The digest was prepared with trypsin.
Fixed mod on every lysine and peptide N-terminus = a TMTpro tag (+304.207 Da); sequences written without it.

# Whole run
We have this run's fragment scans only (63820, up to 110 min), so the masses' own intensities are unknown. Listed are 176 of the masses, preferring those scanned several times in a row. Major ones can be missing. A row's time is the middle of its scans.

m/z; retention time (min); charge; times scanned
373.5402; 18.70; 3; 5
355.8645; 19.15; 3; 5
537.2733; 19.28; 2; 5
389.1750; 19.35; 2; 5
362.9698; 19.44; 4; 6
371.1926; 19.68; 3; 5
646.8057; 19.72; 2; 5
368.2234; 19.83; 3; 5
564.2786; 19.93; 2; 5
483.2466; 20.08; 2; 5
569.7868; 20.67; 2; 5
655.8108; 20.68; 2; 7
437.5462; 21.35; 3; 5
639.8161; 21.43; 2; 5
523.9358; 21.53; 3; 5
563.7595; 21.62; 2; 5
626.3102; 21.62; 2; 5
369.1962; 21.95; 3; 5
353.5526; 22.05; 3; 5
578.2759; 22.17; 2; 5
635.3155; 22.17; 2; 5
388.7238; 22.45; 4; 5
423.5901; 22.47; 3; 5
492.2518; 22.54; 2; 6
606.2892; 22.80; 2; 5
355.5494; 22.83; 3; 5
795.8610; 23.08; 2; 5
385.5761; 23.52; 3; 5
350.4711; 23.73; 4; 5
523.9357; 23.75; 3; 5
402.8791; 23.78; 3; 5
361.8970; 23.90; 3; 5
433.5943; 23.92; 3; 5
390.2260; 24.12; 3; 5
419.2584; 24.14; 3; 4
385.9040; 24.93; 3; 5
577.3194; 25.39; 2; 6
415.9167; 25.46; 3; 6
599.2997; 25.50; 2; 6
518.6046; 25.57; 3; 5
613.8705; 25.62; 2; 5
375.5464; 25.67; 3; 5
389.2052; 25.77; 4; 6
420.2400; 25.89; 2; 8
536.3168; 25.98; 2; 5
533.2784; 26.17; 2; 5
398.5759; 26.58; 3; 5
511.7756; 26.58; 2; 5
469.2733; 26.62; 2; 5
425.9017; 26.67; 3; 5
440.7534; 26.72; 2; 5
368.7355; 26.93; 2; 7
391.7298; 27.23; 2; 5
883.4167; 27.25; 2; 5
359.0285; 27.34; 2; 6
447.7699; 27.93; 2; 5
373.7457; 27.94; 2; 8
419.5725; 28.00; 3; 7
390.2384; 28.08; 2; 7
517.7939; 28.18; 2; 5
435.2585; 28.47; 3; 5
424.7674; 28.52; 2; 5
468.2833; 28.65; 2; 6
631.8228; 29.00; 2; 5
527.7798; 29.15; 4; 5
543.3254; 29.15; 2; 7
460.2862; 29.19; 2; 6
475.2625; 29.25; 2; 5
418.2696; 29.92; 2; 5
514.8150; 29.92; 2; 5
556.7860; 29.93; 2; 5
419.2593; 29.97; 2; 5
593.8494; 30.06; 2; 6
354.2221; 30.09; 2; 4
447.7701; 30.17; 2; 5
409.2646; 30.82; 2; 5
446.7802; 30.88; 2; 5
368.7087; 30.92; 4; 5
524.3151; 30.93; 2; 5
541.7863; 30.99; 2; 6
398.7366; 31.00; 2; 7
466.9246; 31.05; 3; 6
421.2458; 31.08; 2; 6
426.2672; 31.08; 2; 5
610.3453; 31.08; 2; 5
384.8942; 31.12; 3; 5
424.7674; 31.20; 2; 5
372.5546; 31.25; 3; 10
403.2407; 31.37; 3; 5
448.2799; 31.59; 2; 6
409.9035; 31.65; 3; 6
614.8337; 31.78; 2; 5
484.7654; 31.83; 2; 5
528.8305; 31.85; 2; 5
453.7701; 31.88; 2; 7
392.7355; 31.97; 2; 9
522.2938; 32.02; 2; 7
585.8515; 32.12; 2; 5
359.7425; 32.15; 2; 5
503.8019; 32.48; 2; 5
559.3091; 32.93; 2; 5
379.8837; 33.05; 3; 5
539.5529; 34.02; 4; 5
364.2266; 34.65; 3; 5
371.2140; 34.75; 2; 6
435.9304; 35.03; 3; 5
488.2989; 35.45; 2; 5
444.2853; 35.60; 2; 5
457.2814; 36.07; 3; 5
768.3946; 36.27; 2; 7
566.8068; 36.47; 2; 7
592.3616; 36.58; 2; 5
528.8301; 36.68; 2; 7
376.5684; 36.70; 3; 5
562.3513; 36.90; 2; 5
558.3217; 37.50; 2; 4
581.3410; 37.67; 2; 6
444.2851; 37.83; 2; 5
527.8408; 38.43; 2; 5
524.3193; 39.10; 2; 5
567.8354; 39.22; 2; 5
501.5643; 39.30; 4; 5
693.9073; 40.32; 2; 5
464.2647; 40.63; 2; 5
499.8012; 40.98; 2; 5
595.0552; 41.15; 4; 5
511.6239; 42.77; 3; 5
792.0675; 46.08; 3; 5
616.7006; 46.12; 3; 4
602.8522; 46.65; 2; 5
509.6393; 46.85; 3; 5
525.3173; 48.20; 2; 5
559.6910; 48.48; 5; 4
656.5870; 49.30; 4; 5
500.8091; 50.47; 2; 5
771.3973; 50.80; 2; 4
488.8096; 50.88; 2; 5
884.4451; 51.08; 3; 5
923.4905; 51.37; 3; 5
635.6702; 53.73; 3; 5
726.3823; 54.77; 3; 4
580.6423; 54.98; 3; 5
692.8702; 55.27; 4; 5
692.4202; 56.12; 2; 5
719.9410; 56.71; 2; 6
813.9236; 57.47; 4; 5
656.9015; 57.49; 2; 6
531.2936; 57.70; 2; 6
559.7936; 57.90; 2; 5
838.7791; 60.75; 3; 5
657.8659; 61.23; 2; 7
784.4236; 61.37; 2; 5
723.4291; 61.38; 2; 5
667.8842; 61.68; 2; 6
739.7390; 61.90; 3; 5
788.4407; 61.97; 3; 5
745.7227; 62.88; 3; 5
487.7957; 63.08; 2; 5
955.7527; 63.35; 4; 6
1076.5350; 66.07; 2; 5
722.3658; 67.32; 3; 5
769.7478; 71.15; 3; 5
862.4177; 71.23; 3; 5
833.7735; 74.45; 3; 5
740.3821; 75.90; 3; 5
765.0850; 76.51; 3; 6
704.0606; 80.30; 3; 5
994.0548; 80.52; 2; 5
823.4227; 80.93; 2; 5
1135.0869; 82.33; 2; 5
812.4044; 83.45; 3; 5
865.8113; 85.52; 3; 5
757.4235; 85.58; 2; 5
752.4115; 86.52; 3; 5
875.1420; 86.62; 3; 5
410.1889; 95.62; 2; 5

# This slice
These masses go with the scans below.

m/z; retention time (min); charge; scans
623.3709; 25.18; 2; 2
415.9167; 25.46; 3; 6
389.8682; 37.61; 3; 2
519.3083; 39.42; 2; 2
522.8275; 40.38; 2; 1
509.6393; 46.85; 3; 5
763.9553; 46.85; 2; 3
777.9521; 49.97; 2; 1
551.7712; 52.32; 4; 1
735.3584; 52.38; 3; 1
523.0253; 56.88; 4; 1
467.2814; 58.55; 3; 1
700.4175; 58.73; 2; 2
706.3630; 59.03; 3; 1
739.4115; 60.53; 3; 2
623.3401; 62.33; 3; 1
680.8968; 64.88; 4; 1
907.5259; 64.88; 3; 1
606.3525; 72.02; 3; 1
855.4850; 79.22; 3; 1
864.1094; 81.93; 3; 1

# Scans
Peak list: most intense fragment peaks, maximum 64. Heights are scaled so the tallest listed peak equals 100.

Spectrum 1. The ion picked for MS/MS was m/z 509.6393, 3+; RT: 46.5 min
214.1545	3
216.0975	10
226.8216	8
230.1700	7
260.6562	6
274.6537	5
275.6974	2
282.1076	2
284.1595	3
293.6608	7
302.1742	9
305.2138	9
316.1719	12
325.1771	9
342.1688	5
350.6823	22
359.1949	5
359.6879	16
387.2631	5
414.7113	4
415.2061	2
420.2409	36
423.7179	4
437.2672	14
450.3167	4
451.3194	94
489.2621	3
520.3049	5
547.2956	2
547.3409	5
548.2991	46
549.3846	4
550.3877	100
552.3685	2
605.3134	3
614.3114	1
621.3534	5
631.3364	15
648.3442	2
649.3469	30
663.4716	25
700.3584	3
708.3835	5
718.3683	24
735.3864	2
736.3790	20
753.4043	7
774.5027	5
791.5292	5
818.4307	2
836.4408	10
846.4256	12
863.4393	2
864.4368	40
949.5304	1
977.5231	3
Identified fragments:
216.0975 int(SQ)
275.6974 y2^2+
305.2138 intact tag
420.2409 b1
451.3194 y1
520.3049 a2
548.2991 b2
550.3877 y2
621.3534 a3
631.3364 b3-H2O
649.3469 b3
663.4716 y3
708.3835 a4
718.3683 b4-H2O
736.3790 b4
774.5027 y4-NH3
791.5292 y4
836.4408 a5
846.4256 b5-H2O
864.4368 b5
949.5304 a6
977.5231 b6
Rank 1: DQTSQIVK, firm

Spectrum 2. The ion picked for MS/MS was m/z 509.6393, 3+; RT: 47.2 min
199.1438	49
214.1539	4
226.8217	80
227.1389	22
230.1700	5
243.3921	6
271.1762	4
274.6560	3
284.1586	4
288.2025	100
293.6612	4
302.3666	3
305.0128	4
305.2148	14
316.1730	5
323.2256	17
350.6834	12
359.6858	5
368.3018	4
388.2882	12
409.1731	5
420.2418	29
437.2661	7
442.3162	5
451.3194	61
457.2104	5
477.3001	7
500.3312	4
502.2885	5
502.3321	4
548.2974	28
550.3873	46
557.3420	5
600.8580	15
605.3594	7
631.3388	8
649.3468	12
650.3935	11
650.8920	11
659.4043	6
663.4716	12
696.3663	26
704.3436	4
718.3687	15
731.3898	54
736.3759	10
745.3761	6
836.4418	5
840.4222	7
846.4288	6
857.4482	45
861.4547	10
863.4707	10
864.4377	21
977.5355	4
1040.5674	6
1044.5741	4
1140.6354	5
The same precursor as scan 1. The peaks in common include scan 1's b1, b2, b3, b4, b5, y1, y2 and y3.
Identified fragments:
305.2148 intact tag
420.2418 b1
451.3194 y1
548.2974 b2
550.3873 y2
631.3388 b3-H2O
649.3468 b3
663.4716 y3
718.3687 b4-H2O
736.3759 b4
836.4418 a5
846.4288 b5-H2O
864.4377 b5
Rank 1: DQTSQIVK, firm

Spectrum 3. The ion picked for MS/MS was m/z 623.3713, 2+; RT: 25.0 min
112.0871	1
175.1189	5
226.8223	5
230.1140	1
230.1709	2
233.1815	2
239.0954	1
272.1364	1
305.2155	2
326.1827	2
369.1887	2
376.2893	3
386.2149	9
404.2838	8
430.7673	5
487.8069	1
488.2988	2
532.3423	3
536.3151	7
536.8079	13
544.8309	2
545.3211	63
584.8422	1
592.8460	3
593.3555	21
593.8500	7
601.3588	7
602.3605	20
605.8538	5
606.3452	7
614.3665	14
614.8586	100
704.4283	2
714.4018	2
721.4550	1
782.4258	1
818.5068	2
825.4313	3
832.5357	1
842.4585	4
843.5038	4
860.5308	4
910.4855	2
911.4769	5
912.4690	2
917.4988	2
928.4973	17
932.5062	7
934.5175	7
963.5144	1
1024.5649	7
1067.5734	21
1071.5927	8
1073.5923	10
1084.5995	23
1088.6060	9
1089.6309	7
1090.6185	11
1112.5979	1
Identified fragments:
112.0871 imm(R-NH3)
175.1189 y1
272.1364 y2-NH3
305.2155 intact tag
369.1887 y3-NH3
376.2893 a1
386.2149 y3
404.2838 b1
430.7673 b5^2+
532.3423 b2
536.3151 b7^2+
614.3665 parent-H2O^2+
614.8586 parent-NH3^2+
704.4283 b4
714.4018 y6
825.4313 y7-NH3
832.5357 a5
842.4585 y7
843.5038 b5-NH3
860.5308 b5
Rank 1: VQTARPNR, good

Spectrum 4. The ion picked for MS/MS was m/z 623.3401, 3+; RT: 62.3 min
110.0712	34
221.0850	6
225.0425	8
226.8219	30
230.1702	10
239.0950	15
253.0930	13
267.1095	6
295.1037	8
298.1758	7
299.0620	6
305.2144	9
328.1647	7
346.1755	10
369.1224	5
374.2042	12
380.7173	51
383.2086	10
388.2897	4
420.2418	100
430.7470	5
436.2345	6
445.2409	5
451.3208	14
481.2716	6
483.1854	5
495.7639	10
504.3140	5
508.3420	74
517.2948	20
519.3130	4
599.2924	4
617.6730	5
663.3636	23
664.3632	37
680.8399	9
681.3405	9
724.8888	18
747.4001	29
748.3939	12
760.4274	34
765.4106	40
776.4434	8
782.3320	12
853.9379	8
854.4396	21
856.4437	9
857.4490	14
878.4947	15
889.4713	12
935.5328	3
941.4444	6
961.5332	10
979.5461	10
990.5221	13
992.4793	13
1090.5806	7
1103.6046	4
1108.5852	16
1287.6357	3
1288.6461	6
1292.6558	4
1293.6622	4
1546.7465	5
Identified fragments:
110.0712 imm(H)
253.0930 int(HD)
267.1095 int(EH)
305.2144 intact tag
328.1647 int(PFT-H2O)
346.1755 int(PFT)
380.7173 y4^2+
420.2418 b1
436.2345 y5-H2O^2+
445.2409 y5^2+
451.3208 y1
483.1854 int(TEHD)
495.7639 y6^2+
508.3420 y2
517.2948 b2
664.3632 b3
680.8399 b9^2+
681.3405 b9^2+ 13C
724.8888 y10^2+
747.4001 b4-H2O
760.4274 y4
765.4106 b4
878.4947 b5
889.4713 y5
961.5332 b6-H2O
979.5461 b6
990.5221 y6
1090.5806 b7-H2O
1103.6046 y7
1108.5852 b7
Rank 1: DPFTLTEHDGK, firm

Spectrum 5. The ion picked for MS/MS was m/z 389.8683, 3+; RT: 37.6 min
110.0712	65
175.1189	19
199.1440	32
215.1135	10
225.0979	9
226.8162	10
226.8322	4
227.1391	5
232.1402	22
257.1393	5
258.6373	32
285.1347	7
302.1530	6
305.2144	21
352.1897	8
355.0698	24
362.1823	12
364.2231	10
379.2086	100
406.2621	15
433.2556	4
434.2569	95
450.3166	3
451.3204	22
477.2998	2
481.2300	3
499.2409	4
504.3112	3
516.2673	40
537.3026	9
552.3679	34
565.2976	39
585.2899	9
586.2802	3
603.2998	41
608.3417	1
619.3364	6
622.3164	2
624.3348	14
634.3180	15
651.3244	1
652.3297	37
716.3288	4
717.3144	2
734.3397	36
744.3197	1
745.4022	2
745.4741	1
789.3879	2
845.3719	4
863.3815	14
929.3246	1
Identified fragments:
110.0712 imm(H)
175.1189 y1
215.1135 y2-NH3
225.0979 int(SH)
232.1402 y2
257.1393 int(HF-CO)
258.6373 y4^2+
285.1347 int(HF)
302.1530 y5^2+
305.2144 intact tag
362.1823 y3-NH3
379.2086 y3
406.2621 a1
434.2569 b1
499.2409 y4-NH3
516.2673 y4
537.3026 a2
565.2976 b2
585.2899 y5-H2O
603.2998 y5
624.3348 a3
634.3180 b3-H2O
652.3297 b3
716.3288 y6-H2O
717.3144 y6-NH3
734.3397 y6
789.3879 b4
Rank 1: EMSHFGR, firm

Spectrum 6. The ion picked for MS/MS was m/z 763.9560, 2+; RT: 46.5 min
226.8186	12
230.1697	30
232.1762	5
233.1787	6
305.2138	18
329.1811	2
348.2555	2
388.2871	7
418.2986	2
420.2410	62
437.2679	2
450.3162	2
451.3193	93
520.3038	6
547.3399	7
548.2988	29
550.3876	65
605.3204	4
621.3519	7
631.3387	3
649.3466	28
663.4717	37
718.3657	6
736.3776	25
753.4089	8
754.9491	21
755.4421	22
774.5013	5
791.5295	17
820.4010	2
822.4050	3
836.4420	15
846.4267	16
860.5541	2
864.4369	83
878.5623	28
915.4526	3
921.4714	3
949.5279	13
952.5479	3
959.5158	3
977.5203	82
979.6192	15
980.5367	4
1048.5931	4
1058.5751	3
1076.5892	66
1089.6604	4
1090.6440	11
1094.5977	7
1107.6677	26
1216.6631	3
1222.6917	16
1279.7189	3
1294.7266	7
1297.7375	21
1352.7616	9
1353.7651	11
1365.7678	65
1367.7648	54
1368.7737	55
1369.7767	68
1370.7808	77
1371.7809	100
The same neutral mass as scan 1, in a different charge state and at about the same time. Recurring here: that scan's b3, b4, b5, b6, y1, y2, y3 and y4.
Identified fragments:
305.2138 intact tag
329.1811 int(SQI)
420.2410 b1
451.3193 y1
520.3038 a2
548.2988 b2
550.3876 y2
621.3519 a3
631.3387 b3-H2O
649.3466 b3
663.4717 y3
718.3657 b4-H2O
736.3776 b4
754.9491 parent-H2O^2+
755.4421 parent-NH3^2+
774.5013 y4-NH3
791.5295 y4
836.4420 a5
846.4267 b5-H2O
860.5541 y5-H2O
864.4369 b5
878.5623 y5
949.5279 a6
959.5158 b6-H2O
977.5203 b6
1048.5931 a7
1058.5751 b7-H2O
1076.5892 b7
1089.6604 y7-H2O
1090.6440 y7-NH3
1107.6677 y7
Rank 1: DQTSQIVK, firm

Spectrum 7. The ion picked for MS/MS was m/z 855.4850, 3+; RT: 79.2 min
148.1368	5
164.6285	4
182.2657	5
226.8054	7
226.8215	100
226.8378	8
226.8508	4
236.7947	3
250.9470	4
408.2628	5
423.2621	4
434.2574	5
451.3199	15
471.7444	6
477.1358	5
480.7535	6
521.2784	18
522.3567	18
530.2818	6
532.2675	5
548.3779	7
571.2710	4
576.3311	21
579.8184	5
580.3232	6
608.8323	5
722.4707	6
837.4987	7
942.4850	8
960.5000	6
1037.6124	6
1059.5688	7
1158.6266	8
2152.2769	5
Identified fragments:
434.2574 b1
451.3199 y1
522.3567 y2
576.3311 b3
722.4707 y4
837.4987 y5
942.4850 b7-H2O
960.5000 b7
1037.6124 y7
1059.5688 b8
1158.6266 b9
Rank 1: Q(+0.98)AAPEGTVVGAQISIDSLAK, firm

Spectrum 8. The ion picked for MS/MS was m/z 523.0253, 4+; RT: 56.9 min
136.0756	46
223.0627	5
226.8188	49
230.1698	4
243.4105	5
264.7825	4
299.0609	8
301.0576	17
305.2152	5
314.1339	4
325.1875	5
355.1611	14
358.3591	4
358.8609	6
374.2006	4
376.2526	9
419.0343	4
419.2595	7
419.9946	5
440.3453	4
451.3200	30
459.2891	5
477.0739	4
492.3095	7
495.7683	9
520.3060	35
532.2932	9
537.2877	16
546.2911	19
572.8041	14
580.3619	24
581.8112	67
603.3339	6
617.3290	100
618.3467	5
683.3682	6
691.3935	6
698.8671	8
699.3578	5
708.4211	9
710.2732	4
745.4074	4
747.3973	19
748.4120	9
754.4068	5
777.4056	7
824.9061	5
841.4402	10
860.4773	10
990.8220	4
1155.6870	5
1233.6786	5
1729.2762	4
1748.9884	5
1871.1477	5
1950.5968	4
Identified fragments:
136.0756 imm(Y)
305.2152 intact tag
314.1339 int(SPE)
355.1611 int(PEQ)
419.2595 b1
451.3200 y1
492.3095 a2
520.3060 b2
580.3619 y2
683.3682 b3
691.3935 y3-NH3
708.4211 y3
754.4068 b4
841.4402 b5
Rank 1: NTYASPEQWQEK, firm

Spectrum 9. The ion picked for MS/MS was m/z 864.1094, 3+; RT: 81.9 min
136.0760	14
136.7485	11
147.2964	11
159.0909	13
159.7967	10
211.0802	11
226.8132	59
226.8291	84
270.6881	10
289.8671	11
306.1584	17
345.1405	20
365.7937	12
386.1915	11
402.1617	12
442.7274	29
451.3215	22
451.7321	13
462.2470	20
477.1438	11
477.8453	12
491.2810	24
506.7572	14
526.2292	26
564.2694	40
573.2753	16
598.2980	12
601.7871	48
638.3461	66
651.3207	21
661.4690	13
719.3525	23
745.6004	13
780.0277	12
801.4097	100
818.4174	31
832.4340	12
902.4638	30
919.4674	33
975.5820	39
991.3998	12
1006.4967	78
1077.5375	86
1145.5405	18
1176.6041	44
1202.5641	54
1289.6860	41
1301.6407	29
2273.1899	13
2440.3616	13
Identified fragments:
136.0760 imm(Y)
306.1584 y2
345.1405 int(TQD)
402.1617 int(TQDG)
462.2470 y4
491.2810 b2
573.2753 y5-H2O
638.3461 b3
719.3525 y6
801.4097 b4
818.4174 y7
902.4638 b5
919.4674 y8
1006.4967 y9
1077.5375 y10
1145.5405 b7
1176.6041 y11
1202.5641 b8
1289.6860 y12
1301.6407 b9
Rank 1: GEFYTQDGVLVASTVQEGVMR, firm

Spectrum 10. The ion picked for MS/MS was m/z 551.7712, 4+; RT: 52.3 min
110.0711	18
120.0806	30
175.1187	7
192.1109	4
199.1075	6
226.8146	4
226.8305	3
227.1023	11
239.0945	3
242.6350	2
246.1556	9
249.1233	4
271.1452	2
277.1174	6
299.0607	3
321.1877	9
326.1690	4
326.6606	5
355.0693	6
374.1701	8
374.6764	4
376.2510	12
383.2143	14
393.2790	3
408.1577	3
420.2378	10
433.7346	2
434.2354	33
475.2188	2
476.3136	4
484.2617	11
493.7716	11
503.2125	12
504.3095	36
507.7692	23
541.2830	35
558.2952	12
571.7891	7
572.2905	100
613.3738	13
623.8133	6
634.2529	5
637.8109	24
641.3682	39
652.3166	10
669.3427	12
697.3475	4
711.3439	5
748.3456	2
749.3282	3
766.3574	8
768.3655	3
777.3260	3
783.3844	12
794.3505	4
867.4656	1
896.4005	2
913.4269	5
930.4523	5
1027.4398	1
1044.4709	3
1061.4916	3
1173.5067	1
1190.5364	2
Identified fragments:
110.0711 imm(H)
120.0806 imm(F)
175.1187 y1
192.1109 y3^2+
199.1075 int(PE-CO)
227.1023 int(PE)
242.6350 y4^2+
246.1556 y2
249.1233 int(EF-CO)
271.1452 y5^2+
277.1174 int(EF)
321.1877 b3^2+
326.1690 y6-H2O^2+
326.6606 y6-NH3^2+
374.1701 int(PEF)
376.2510 b1
383.2143 y3
408.1577 int(FEM)
434.2354 b5^2+
476.3136 a2
484.2617 y4
503.2125 int(PEFE)
504.3095 b2
507.7692 b6^2+
541.2830 y5
572.2905 b7^2+
613.3738 a3
634.2529 int(PEFEM)
637.8109 b8^2+
641.3682 b3
652.3166 y6-NH3
669.3427 y6
711.3439 b9^2+
766.3574 y7-NH3
768.3655 b10^2+
783.3844 y7
867.4656 b5
913.4269 y8-NH3
930.4523 y8
1044.4709 y9-NH3
1061.4916 y9
1173.5067 y10-NH3
1190.5364 y10
Rank 1: AQHPEFEMFNQGTHAR, firm

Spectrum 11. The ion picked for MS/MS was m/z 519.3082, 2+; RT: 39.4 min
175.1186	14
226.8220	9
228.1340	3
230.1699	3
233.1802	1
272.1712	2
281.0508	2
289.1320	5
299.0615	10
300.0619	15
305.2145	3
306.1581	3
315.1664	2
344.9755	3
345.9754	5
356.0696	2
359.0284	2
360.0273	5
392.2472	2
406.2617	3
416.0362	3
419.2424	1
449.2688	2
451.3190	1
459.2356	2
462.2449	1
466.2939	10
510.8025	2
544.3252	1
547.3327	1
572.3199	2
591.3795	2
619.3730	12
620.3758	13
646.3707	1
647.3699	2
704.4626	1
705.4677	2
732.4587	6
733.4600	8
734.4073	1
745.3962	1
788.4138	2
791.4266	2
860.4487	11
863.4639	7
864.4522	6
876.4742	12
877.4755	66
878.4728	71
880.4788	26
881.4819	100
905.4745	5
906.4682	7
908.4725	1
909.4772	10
Identified fragments: -
Rank 1: none found

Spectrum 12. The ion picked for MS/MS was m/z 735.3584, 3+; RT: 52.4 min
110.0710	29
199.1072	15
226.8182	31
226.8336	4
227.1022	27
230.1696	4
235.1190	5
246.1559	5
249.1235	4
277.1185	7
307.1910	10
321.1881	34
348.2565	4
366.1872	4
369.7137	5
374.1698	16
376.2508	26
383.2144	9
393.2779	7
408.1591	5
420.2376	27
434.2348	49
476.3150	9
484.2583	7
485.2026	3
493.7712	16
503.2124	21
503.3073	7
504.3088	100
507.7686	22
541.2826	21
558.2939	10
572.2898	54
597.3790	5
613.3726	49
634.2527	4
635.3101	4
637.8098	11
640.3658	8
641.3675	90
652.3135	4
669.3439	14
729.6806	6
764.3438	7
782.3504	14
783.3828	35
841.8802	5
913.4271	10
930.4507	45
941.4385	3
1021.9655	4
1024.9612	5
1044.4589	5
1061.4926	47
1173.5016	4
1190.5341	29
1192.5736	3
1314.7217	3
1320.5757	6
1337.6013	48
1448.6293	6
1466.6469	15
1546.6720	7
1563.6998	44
Same neutral mass as scan 10, in a different charge state and at about the same time. The peaks in common include scan 10's y3, y4, y5, y6, y7, y8, y9 and y10.
Identified fragments:
110.0710 imm(H)
199.1072 int(PE-CO)
227.1022 int(PE)
235.1190 int(HP)
246.1559 y2
249.1235 int(EF-CO)
277.1185 int(EF)
321.1881 b3^2+
348.2565 a1
366.1872 y3-NH3
369.7137 b4^2+
374.1698 int(PEF)
376.2508 b1
383.2144 y3
408.1591 int(FEM)
434.2348 b5^2+
476.3150 a2
484.2583 y4
503.2124 int(PEFE)
504.3088 b2
507.7686 b6^2+
541.2826 y5
572.2898 b7^2+
613.3726 a3
634.2527 int(PEFEM)
637.8098 b8^2+
641.3675 b3
652.3135 y6-NH3
669.3439 y6
729.6806 parent-NH3^3+
782.3504 y13^2+
783.3828 y7
841.8802 y14-H2O^2+
913.4271 y8-NH3
930.4507 y8
1044.4589 y9-NH3
1061.4926 y9
1173.5016 y10-NH3
1190.5341 y10
1320.5757 y11-NH3
1337.6013 y11
1448.6293 y12-H2O
1466.6469 y12
1546.6720 y13-NH3
1563.6998 y13
Rank 1: AQHPEFEMFNQGTHAR, firm

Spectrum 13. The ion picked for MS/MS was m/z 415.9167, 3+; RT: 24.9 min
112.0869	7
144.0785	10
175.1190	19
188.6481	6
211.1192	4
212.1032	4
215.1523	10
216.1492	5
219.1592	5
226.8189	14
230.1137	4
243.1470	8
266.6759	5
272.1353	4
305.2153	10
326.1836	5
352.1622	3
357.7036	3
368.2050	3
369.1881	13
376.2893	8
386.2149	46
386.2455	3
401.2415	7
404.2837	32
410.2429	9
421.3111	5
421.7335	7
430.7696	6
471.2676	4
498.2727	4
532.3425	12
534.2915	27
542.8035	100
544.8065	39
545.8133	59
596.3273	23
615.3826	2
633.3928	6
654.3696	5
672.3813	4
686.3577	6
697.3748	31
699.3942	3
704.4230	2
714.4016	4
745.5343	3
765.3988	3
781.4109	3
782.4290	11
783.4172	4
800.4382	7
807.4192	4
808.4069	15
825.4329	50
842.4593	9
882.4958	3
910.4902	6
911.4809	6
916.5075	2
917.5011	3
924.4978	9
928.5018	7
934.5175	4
The same neutral mass as scan 3, in a different charge state and at about the same time. Recurring here: that scan's b1, b2, b4, b5^2+, y1, y3, y6 and y7.
Identified fragments:
112.0869 imm(R-NH3)
175.1190 y1
272.1353 y2-NH3
305.2153 intact tag
357.7036 y6^2+
368.2050 y3-H2O
369.1881 y3-NH3
376.2893 a1
386.2149 y3
404.2837 b1
410.2429 parent-NH3^3+
421.7335 y7^2+
430.7696 b5^2+
532.3425 b2
596.3273 y5-NH3
615.3826 b3-H2O
633.3928 b3
697.3748 y6-NH3
704.4230 b4
714.4016 y6
825.4329 y7-NH3
842.4593 y7
Rank 1: VQTARPNR, firm

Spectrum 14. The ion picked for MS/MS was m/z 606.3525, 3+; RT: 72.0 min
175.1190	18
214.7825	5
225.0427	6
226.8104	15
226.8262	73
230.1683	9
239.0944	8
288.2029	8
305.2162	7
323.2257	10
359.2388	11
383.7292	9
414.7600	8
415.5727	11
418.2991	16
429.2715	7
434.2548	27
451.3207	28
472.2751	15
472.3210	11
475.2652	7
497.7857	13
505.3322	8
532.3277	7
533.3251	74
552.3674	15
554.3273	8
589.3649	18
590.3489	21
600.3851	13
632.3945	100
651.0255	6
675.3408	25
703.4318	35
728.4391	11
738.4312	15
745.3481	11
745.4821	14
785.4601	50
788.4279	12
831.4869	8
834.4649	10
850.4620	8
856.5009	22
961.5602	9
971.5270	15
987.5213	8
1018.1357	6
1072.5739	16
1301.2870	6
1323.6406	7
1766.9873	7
Identified fragments:
175.1190 y1
288.2029 y2
305.2162 intact tag
359.2388 y3
434.2548 b1
472.3210 y4
505.3322 a2
533.3251 b2
600.3851 y5
632.3945 b3
728.4391 y6
745.4821 b4
785.4601 y7
856.5009 y8
961.5602 b6
971.5270 y9
1072.5739 y10
Rank 1: EVVLTDAGQQLALR, firm
Likely co-fragmented peptide: VANLEAQLAEAQTR [z=3] - y4 475.2652, b3 589.3649, y6 675.3408, y7 788.4279, b5 831.4869, y9 987.5213

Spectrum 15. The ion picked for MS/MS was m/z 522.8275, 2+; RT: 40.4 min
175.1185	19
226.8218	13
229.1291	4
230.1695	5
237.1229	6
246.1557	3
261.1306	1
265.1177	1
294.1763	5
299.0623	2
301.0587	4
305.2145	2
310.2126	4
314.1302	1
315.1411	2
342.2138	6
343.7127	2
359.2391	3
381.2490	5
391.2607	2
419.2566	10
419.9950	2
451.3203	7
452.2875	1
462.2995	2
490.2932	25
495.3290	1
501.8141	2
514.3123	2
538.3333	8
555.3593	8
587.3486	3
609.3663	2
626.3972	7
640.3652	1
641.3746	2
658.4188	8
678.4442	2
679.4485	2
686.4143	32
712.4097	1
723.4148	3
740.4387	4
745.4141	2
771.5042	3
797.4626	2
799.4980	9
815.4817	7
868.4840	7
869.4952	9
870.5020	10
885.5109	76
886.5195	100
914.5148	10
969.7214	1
Identified fragments:
175.1185 y1
229.1291 y2-NH3
246.1557 y2
305.2145 intact tag
310.2126 int(PVI)
342.2138 y3-NH3
359.2391 y3
381.2490 int(APVI)
391.2607 a1
419.2566 b1
462.2995 a2
490.2932 b2
514.3123 parent-NH3^2+
538.3333 y5-NH3
555.3593 y5
587.3486 b3
609.3663 y6-NH3
626.3972 y6
658.4188 a4
686.4143 b4
771.5042 a5
799.4980 b5
Rank 1: NAPVIAR, good

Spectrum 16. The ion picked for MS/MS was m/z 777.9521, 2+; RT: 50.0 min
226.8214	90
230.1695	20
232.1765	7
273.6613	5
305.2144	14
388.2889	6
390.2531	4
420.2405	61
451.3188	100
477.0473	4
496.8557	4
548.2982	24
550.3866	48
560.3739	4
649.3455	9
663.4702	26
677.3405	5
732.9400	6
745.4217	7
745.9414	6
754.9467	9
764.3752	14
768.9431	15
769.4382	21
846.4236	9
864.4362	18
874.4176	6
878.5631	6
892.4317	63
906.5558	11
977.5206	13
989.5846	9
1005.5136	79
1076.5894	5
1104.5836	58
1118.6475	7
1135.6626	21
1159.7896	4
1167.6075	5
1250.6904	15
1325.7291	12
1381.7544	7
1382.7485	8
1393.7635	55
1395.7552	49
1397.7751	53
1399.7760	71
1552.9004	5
Against scan 6, the neutral mass is about 27.99 Da heavier. The peaks in common include that scan's b1, b2, b3, y1, y2 and y3. Moved by the same mass: scan 6's b4 to 764.3752, b5 to 892.4317, b6 to 1005.5136, b7 to 1104.5836, y5 to 906.5558.
Identified fragments:
305.2144 intact tag
420.2405 b1
451.3188 y1
548.2982 b2
550.3866 y2
649.3455 b3
663.4702 y3
764.3752 b4
768.9431 parent-H2O^2+
769.4382 parent-NH3^2+
864.4362 a5
874.4176 b5-H2O
892.4317 b5
906.5558 y5
977.5206 a6
989.5846 y6-H2O
1005.5136 b6
1076.5894 a7
1104.5836 b7
1135.6626 y7
Rank 1: DQTS(+27.99)QIVK, tentative / DQT(+27.99)SQIVK, speculative
The site of the modification is ambiguous.

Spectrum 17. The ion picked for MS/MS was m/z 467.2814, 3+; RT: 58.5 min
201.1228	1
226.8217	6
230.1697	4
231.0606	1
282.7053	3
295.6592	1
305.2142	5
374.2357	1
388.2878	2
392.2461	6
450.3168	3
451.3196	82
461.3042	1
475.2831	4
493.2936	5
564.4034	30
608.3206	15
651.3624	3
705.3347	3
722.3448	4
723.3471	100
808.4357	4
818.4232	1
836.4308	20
Identified fragments:
231.0606 int(DD)
282.7053 y2^2+
305.2142 intact tag
392.2461 b1
451.3196 y1
475.2831 b2-H2O
493.2936 b2
564.4034 y2
608.3206 b3
705.3347 b4-H2O
723.3471 b4
808.4357 a5
818.4232 b5-H2O
836.4308 b5
Rank 1: STDDLLK, firm

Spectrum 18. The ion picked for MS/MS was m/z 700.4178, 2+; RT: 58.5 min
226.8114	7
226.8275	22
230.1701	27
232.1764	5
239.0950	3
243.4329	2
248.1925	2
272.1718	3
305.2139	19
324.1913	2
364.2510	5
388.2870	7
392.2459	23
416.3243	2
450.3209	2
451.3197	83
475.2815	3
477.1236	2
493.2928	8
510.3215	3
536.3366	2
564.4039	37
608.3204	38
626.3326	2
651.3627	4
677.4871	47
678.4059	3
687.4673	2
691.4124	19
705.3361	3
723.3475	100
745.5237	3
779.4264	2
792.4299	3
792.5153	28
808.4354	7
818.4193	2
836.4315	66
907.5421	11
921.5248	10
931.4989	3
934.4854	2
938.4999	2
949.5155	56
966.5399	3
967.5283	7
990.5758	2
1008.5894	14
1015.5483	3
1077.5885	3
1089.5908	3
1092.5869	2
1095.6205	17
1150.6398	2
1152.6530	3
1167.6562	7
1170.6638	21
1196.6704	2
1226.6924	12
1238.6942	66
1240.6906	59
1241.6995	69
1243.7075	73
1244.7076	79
The same neutral mass as scan 17, at another charge and at about the same time. The peaks in common include that scan's b1, b2, b3, b4, b5, y1 and y2.
Identified fragments:
305.2139 intact tag
364.2510 a1
392.2459 b1
451.3197 y1
475.2815 b2-H2O
493.2928 b2
564.4039 y2
608.3204 b3
677.4871 y3
691.4124 parent-H2O^2+
705.3361 b4-H2O
723.3475 b4
792.5153 y4
808.4354 a5
818.4193 b5-H2O
836.4315 b5
907.5421 y5
921.5248 a6
931.4989 b6-H2O
949.5155 b6
990.5758 y6-H2O
1008.5894 y6
Rank 1: STDDLLK, firm

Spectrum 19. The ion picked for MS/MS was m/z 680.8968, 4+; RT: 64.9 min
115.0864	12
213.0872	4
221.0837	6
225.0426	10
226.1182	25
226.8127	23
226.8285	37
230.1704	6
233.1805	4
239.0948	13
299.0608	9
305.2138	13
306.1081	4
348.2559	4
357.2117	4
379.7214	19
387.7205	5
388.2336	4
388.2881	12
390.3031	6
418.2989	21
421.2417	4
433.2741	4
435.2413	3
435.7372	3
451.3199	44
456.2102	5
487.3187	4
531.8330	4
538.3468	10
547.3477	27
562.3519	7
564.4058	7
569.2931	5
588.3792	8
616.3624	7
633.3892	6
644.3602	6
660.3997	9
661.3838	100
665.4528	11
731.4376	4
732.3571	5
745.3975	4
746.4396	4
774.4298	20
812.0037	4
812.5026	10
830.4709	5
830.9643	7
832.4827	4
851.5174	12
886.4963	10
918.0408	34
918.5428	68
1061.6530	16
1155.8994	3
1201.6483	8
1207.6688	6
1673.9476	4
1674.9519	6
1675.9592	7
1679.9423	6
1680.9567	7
Identified fragments:
213.0872 int(PD)
226.1182 int(PQ)
305.2138 intact tag
390.3031 a1
418.2989 b1
451.3199 y1
562.3519 int(EK)
564.4058 y2
633.3892 a3
644.3602 b3-NH3
661.3838 b3
665.4528 y3
774.4298 int(PDEK)
812.0037 y9^2+
830.4709 b9^2+
851.5174 y5
886.4963 b5
918.0408 y11^2+
918.5428 y11^2+ 13C
1061.6530 y7
Rank 1: IENPQPDEKPLGETLK, firm

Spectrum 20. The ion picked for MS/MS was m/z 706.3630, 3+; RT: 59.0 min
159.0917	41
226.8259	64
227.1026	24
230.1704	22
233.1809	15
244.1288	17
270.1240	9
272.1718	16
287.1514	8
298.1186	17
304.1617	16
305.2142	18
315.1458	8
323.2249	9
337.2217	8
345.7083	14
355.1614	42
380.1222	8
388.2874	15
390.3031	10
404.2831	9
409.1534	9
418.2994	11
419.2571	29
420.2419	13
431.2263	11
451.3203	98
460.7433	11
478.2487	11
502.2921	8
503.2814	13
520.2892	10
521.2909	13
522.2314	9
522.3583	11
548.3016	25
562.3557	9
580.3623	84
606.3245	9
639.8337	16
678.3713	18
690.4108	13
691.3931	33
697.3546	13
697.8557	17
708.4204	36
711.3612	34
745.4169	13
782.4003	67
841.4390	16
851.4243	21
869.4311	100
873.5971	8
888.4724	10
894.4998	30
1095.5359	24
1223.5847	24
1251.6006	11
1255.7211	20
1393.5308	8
Compared with scan 8, this peptide measures about 28.00 Da heavier. Shared peaks include scan 8's b1, y1, y2 and y3. Moved by the same mass: that scan's b2 to 548.3016, b3 to 711.3612, b4 to 782.4003, b5 to 869.4311.
Identified fragments:
159.0917 imm(W)
227.1026 int(PE)
287.1514 int(QW-CO)
305.2142 intact tag
315.1458 int(QW)
345.7083 y3-H2O^2+
355.1614 int(PEQ)
419.2571 b1
451.3203 y1
548.3016 b2
562.3557 y2-H2O
580.3623 y2
690.4108 y3-H2O
691.3931 y3-NH3
708.4204 y3
711.3612 b3
782.4003 b4
841.4390 a5
851.4243 b5-H2O
869.4311 b5
894.4998 y4
1095.5359 b7
1223.5847 b8
Rank 1: NT(+27.99)YASPEQWQEK, good

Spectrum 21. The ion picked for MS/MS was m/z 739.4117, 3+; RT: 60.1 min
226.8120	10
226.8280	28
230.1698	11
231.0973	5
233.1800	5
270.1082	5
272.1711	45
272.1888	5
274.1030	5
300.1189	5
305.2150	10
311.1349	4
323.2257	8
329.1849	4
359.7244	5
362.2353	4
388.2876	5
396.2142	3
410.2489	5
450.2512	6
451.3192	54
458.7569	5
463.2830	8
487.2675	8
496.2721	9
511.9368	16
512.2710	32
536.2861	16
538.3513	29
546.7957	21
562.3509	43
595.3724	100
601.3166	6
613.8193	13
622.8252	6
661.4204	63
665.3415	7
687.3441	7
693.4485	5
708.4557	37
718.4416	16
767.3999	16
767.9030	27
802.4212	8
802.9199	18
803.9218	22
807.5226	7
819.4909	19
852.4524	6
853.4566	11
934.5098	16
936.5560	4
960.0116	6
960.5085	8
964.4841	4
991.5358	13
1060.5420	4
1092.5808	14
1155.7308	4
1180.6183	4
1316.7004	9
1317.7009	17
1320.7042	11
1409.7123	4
Identified fragments:
231.0973 int(TE)
274.1030 int(GTD)
305.2150 intact tag
362.2353 b1
451.3192 y1
463.2830 b2
538.3513 y2
562.3509 b3
595.3724 y3
661.4204 b4
708.4557 y4
718.4416 b5
807.5226 y5
819.4909 b6
934.5098 b7
991.5358 b8
1092.5808 b9
1409.7123 b12
Rank 1: GTVVGTDGTSTEVLGSK, firm

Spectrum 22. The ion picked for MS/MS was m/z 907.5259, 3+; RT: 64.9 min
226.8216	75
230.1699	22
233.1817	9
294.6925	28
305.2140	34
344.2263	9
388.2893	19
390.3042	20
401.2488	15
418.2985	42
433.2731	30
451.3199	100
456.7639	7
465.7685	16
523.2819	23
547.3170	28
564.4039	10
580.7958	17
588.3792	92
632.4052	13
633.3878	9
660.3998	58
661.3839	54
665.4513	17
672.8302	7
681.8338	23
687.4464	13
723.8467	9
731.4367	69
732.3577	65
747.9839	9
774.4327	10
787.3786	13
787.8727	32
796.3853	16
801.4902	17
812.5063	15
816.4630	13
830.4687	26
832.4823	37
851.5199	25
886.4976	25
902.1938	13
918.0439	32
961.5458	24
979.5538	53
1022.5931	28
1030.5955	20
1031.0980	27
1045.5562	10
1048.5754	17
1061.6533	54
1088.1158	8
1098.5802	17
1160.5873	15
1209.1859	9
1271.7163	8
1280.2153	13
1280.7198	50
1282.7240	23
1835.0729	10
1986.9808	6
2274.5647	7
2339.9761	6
Same neutral mass as scan 19, at another charge and at about the same time. The peaks in common include scan 19's b5, b9^2+, y1, y2, y3, y5, y7 and y11^2+.
Identified fragments:
305.2140 intact tag
390.3042 a1
418.2985 b1
451.3199 y1
564.4039 y2
633.3878 a3
661.3839 b3
665.4513 y3
774.4327 int(PDEK)
830.4687 b9^2+
851.5199 y5
886.4976 b5
918.0439 y11^2+
1030.5955 y13^2+
1031.0980 y13^2+ 13C
1061.6533 y7
1098.5802 b7
1835.0729 y11
Rank 1: IENPQPDEKPLGETLK, firm

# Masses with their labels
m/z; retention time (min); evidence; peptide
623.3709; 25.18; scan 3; VQTARPNR
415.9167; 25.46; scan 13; VQTARPNR
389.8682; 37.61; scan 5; EMSHFGR
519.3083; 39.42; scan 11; unknown
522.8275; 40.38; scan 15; NAPVIAR
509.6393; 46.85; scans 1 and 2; DQTSQIVK
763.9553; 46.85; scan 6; DQTSQIVK
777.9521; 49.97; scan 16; DQTS(+27.99)QIVK (site uncertain)
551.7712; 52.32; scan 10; AQHPEFEMFNQGTHAR
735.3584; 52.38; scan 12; AQHPEFEMFNQGTHAR
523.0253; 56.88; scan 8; NTYASPEQWQEK
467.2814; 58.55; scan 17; STDDLLK
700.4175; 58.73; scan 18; STDDLLK
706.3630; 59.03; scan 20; NT(+27.99)YASPEQWQEK
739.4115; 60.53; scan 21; GTVVGTDGTSTEVLGSK
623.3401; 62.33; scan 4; DPFTLTEHDGK
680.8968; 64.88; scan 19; IENPQPDEKPLGETLK
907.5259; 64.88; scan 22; IENPQPDEKPLGETLK
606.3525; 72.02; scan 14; EVVLTDAGQQLALR
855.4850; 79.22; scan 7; Q(+0.98)AAPEGTVVGAQISIDSLAK
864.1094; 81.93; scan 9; GEFYTQDGVLVASTVQEGVMR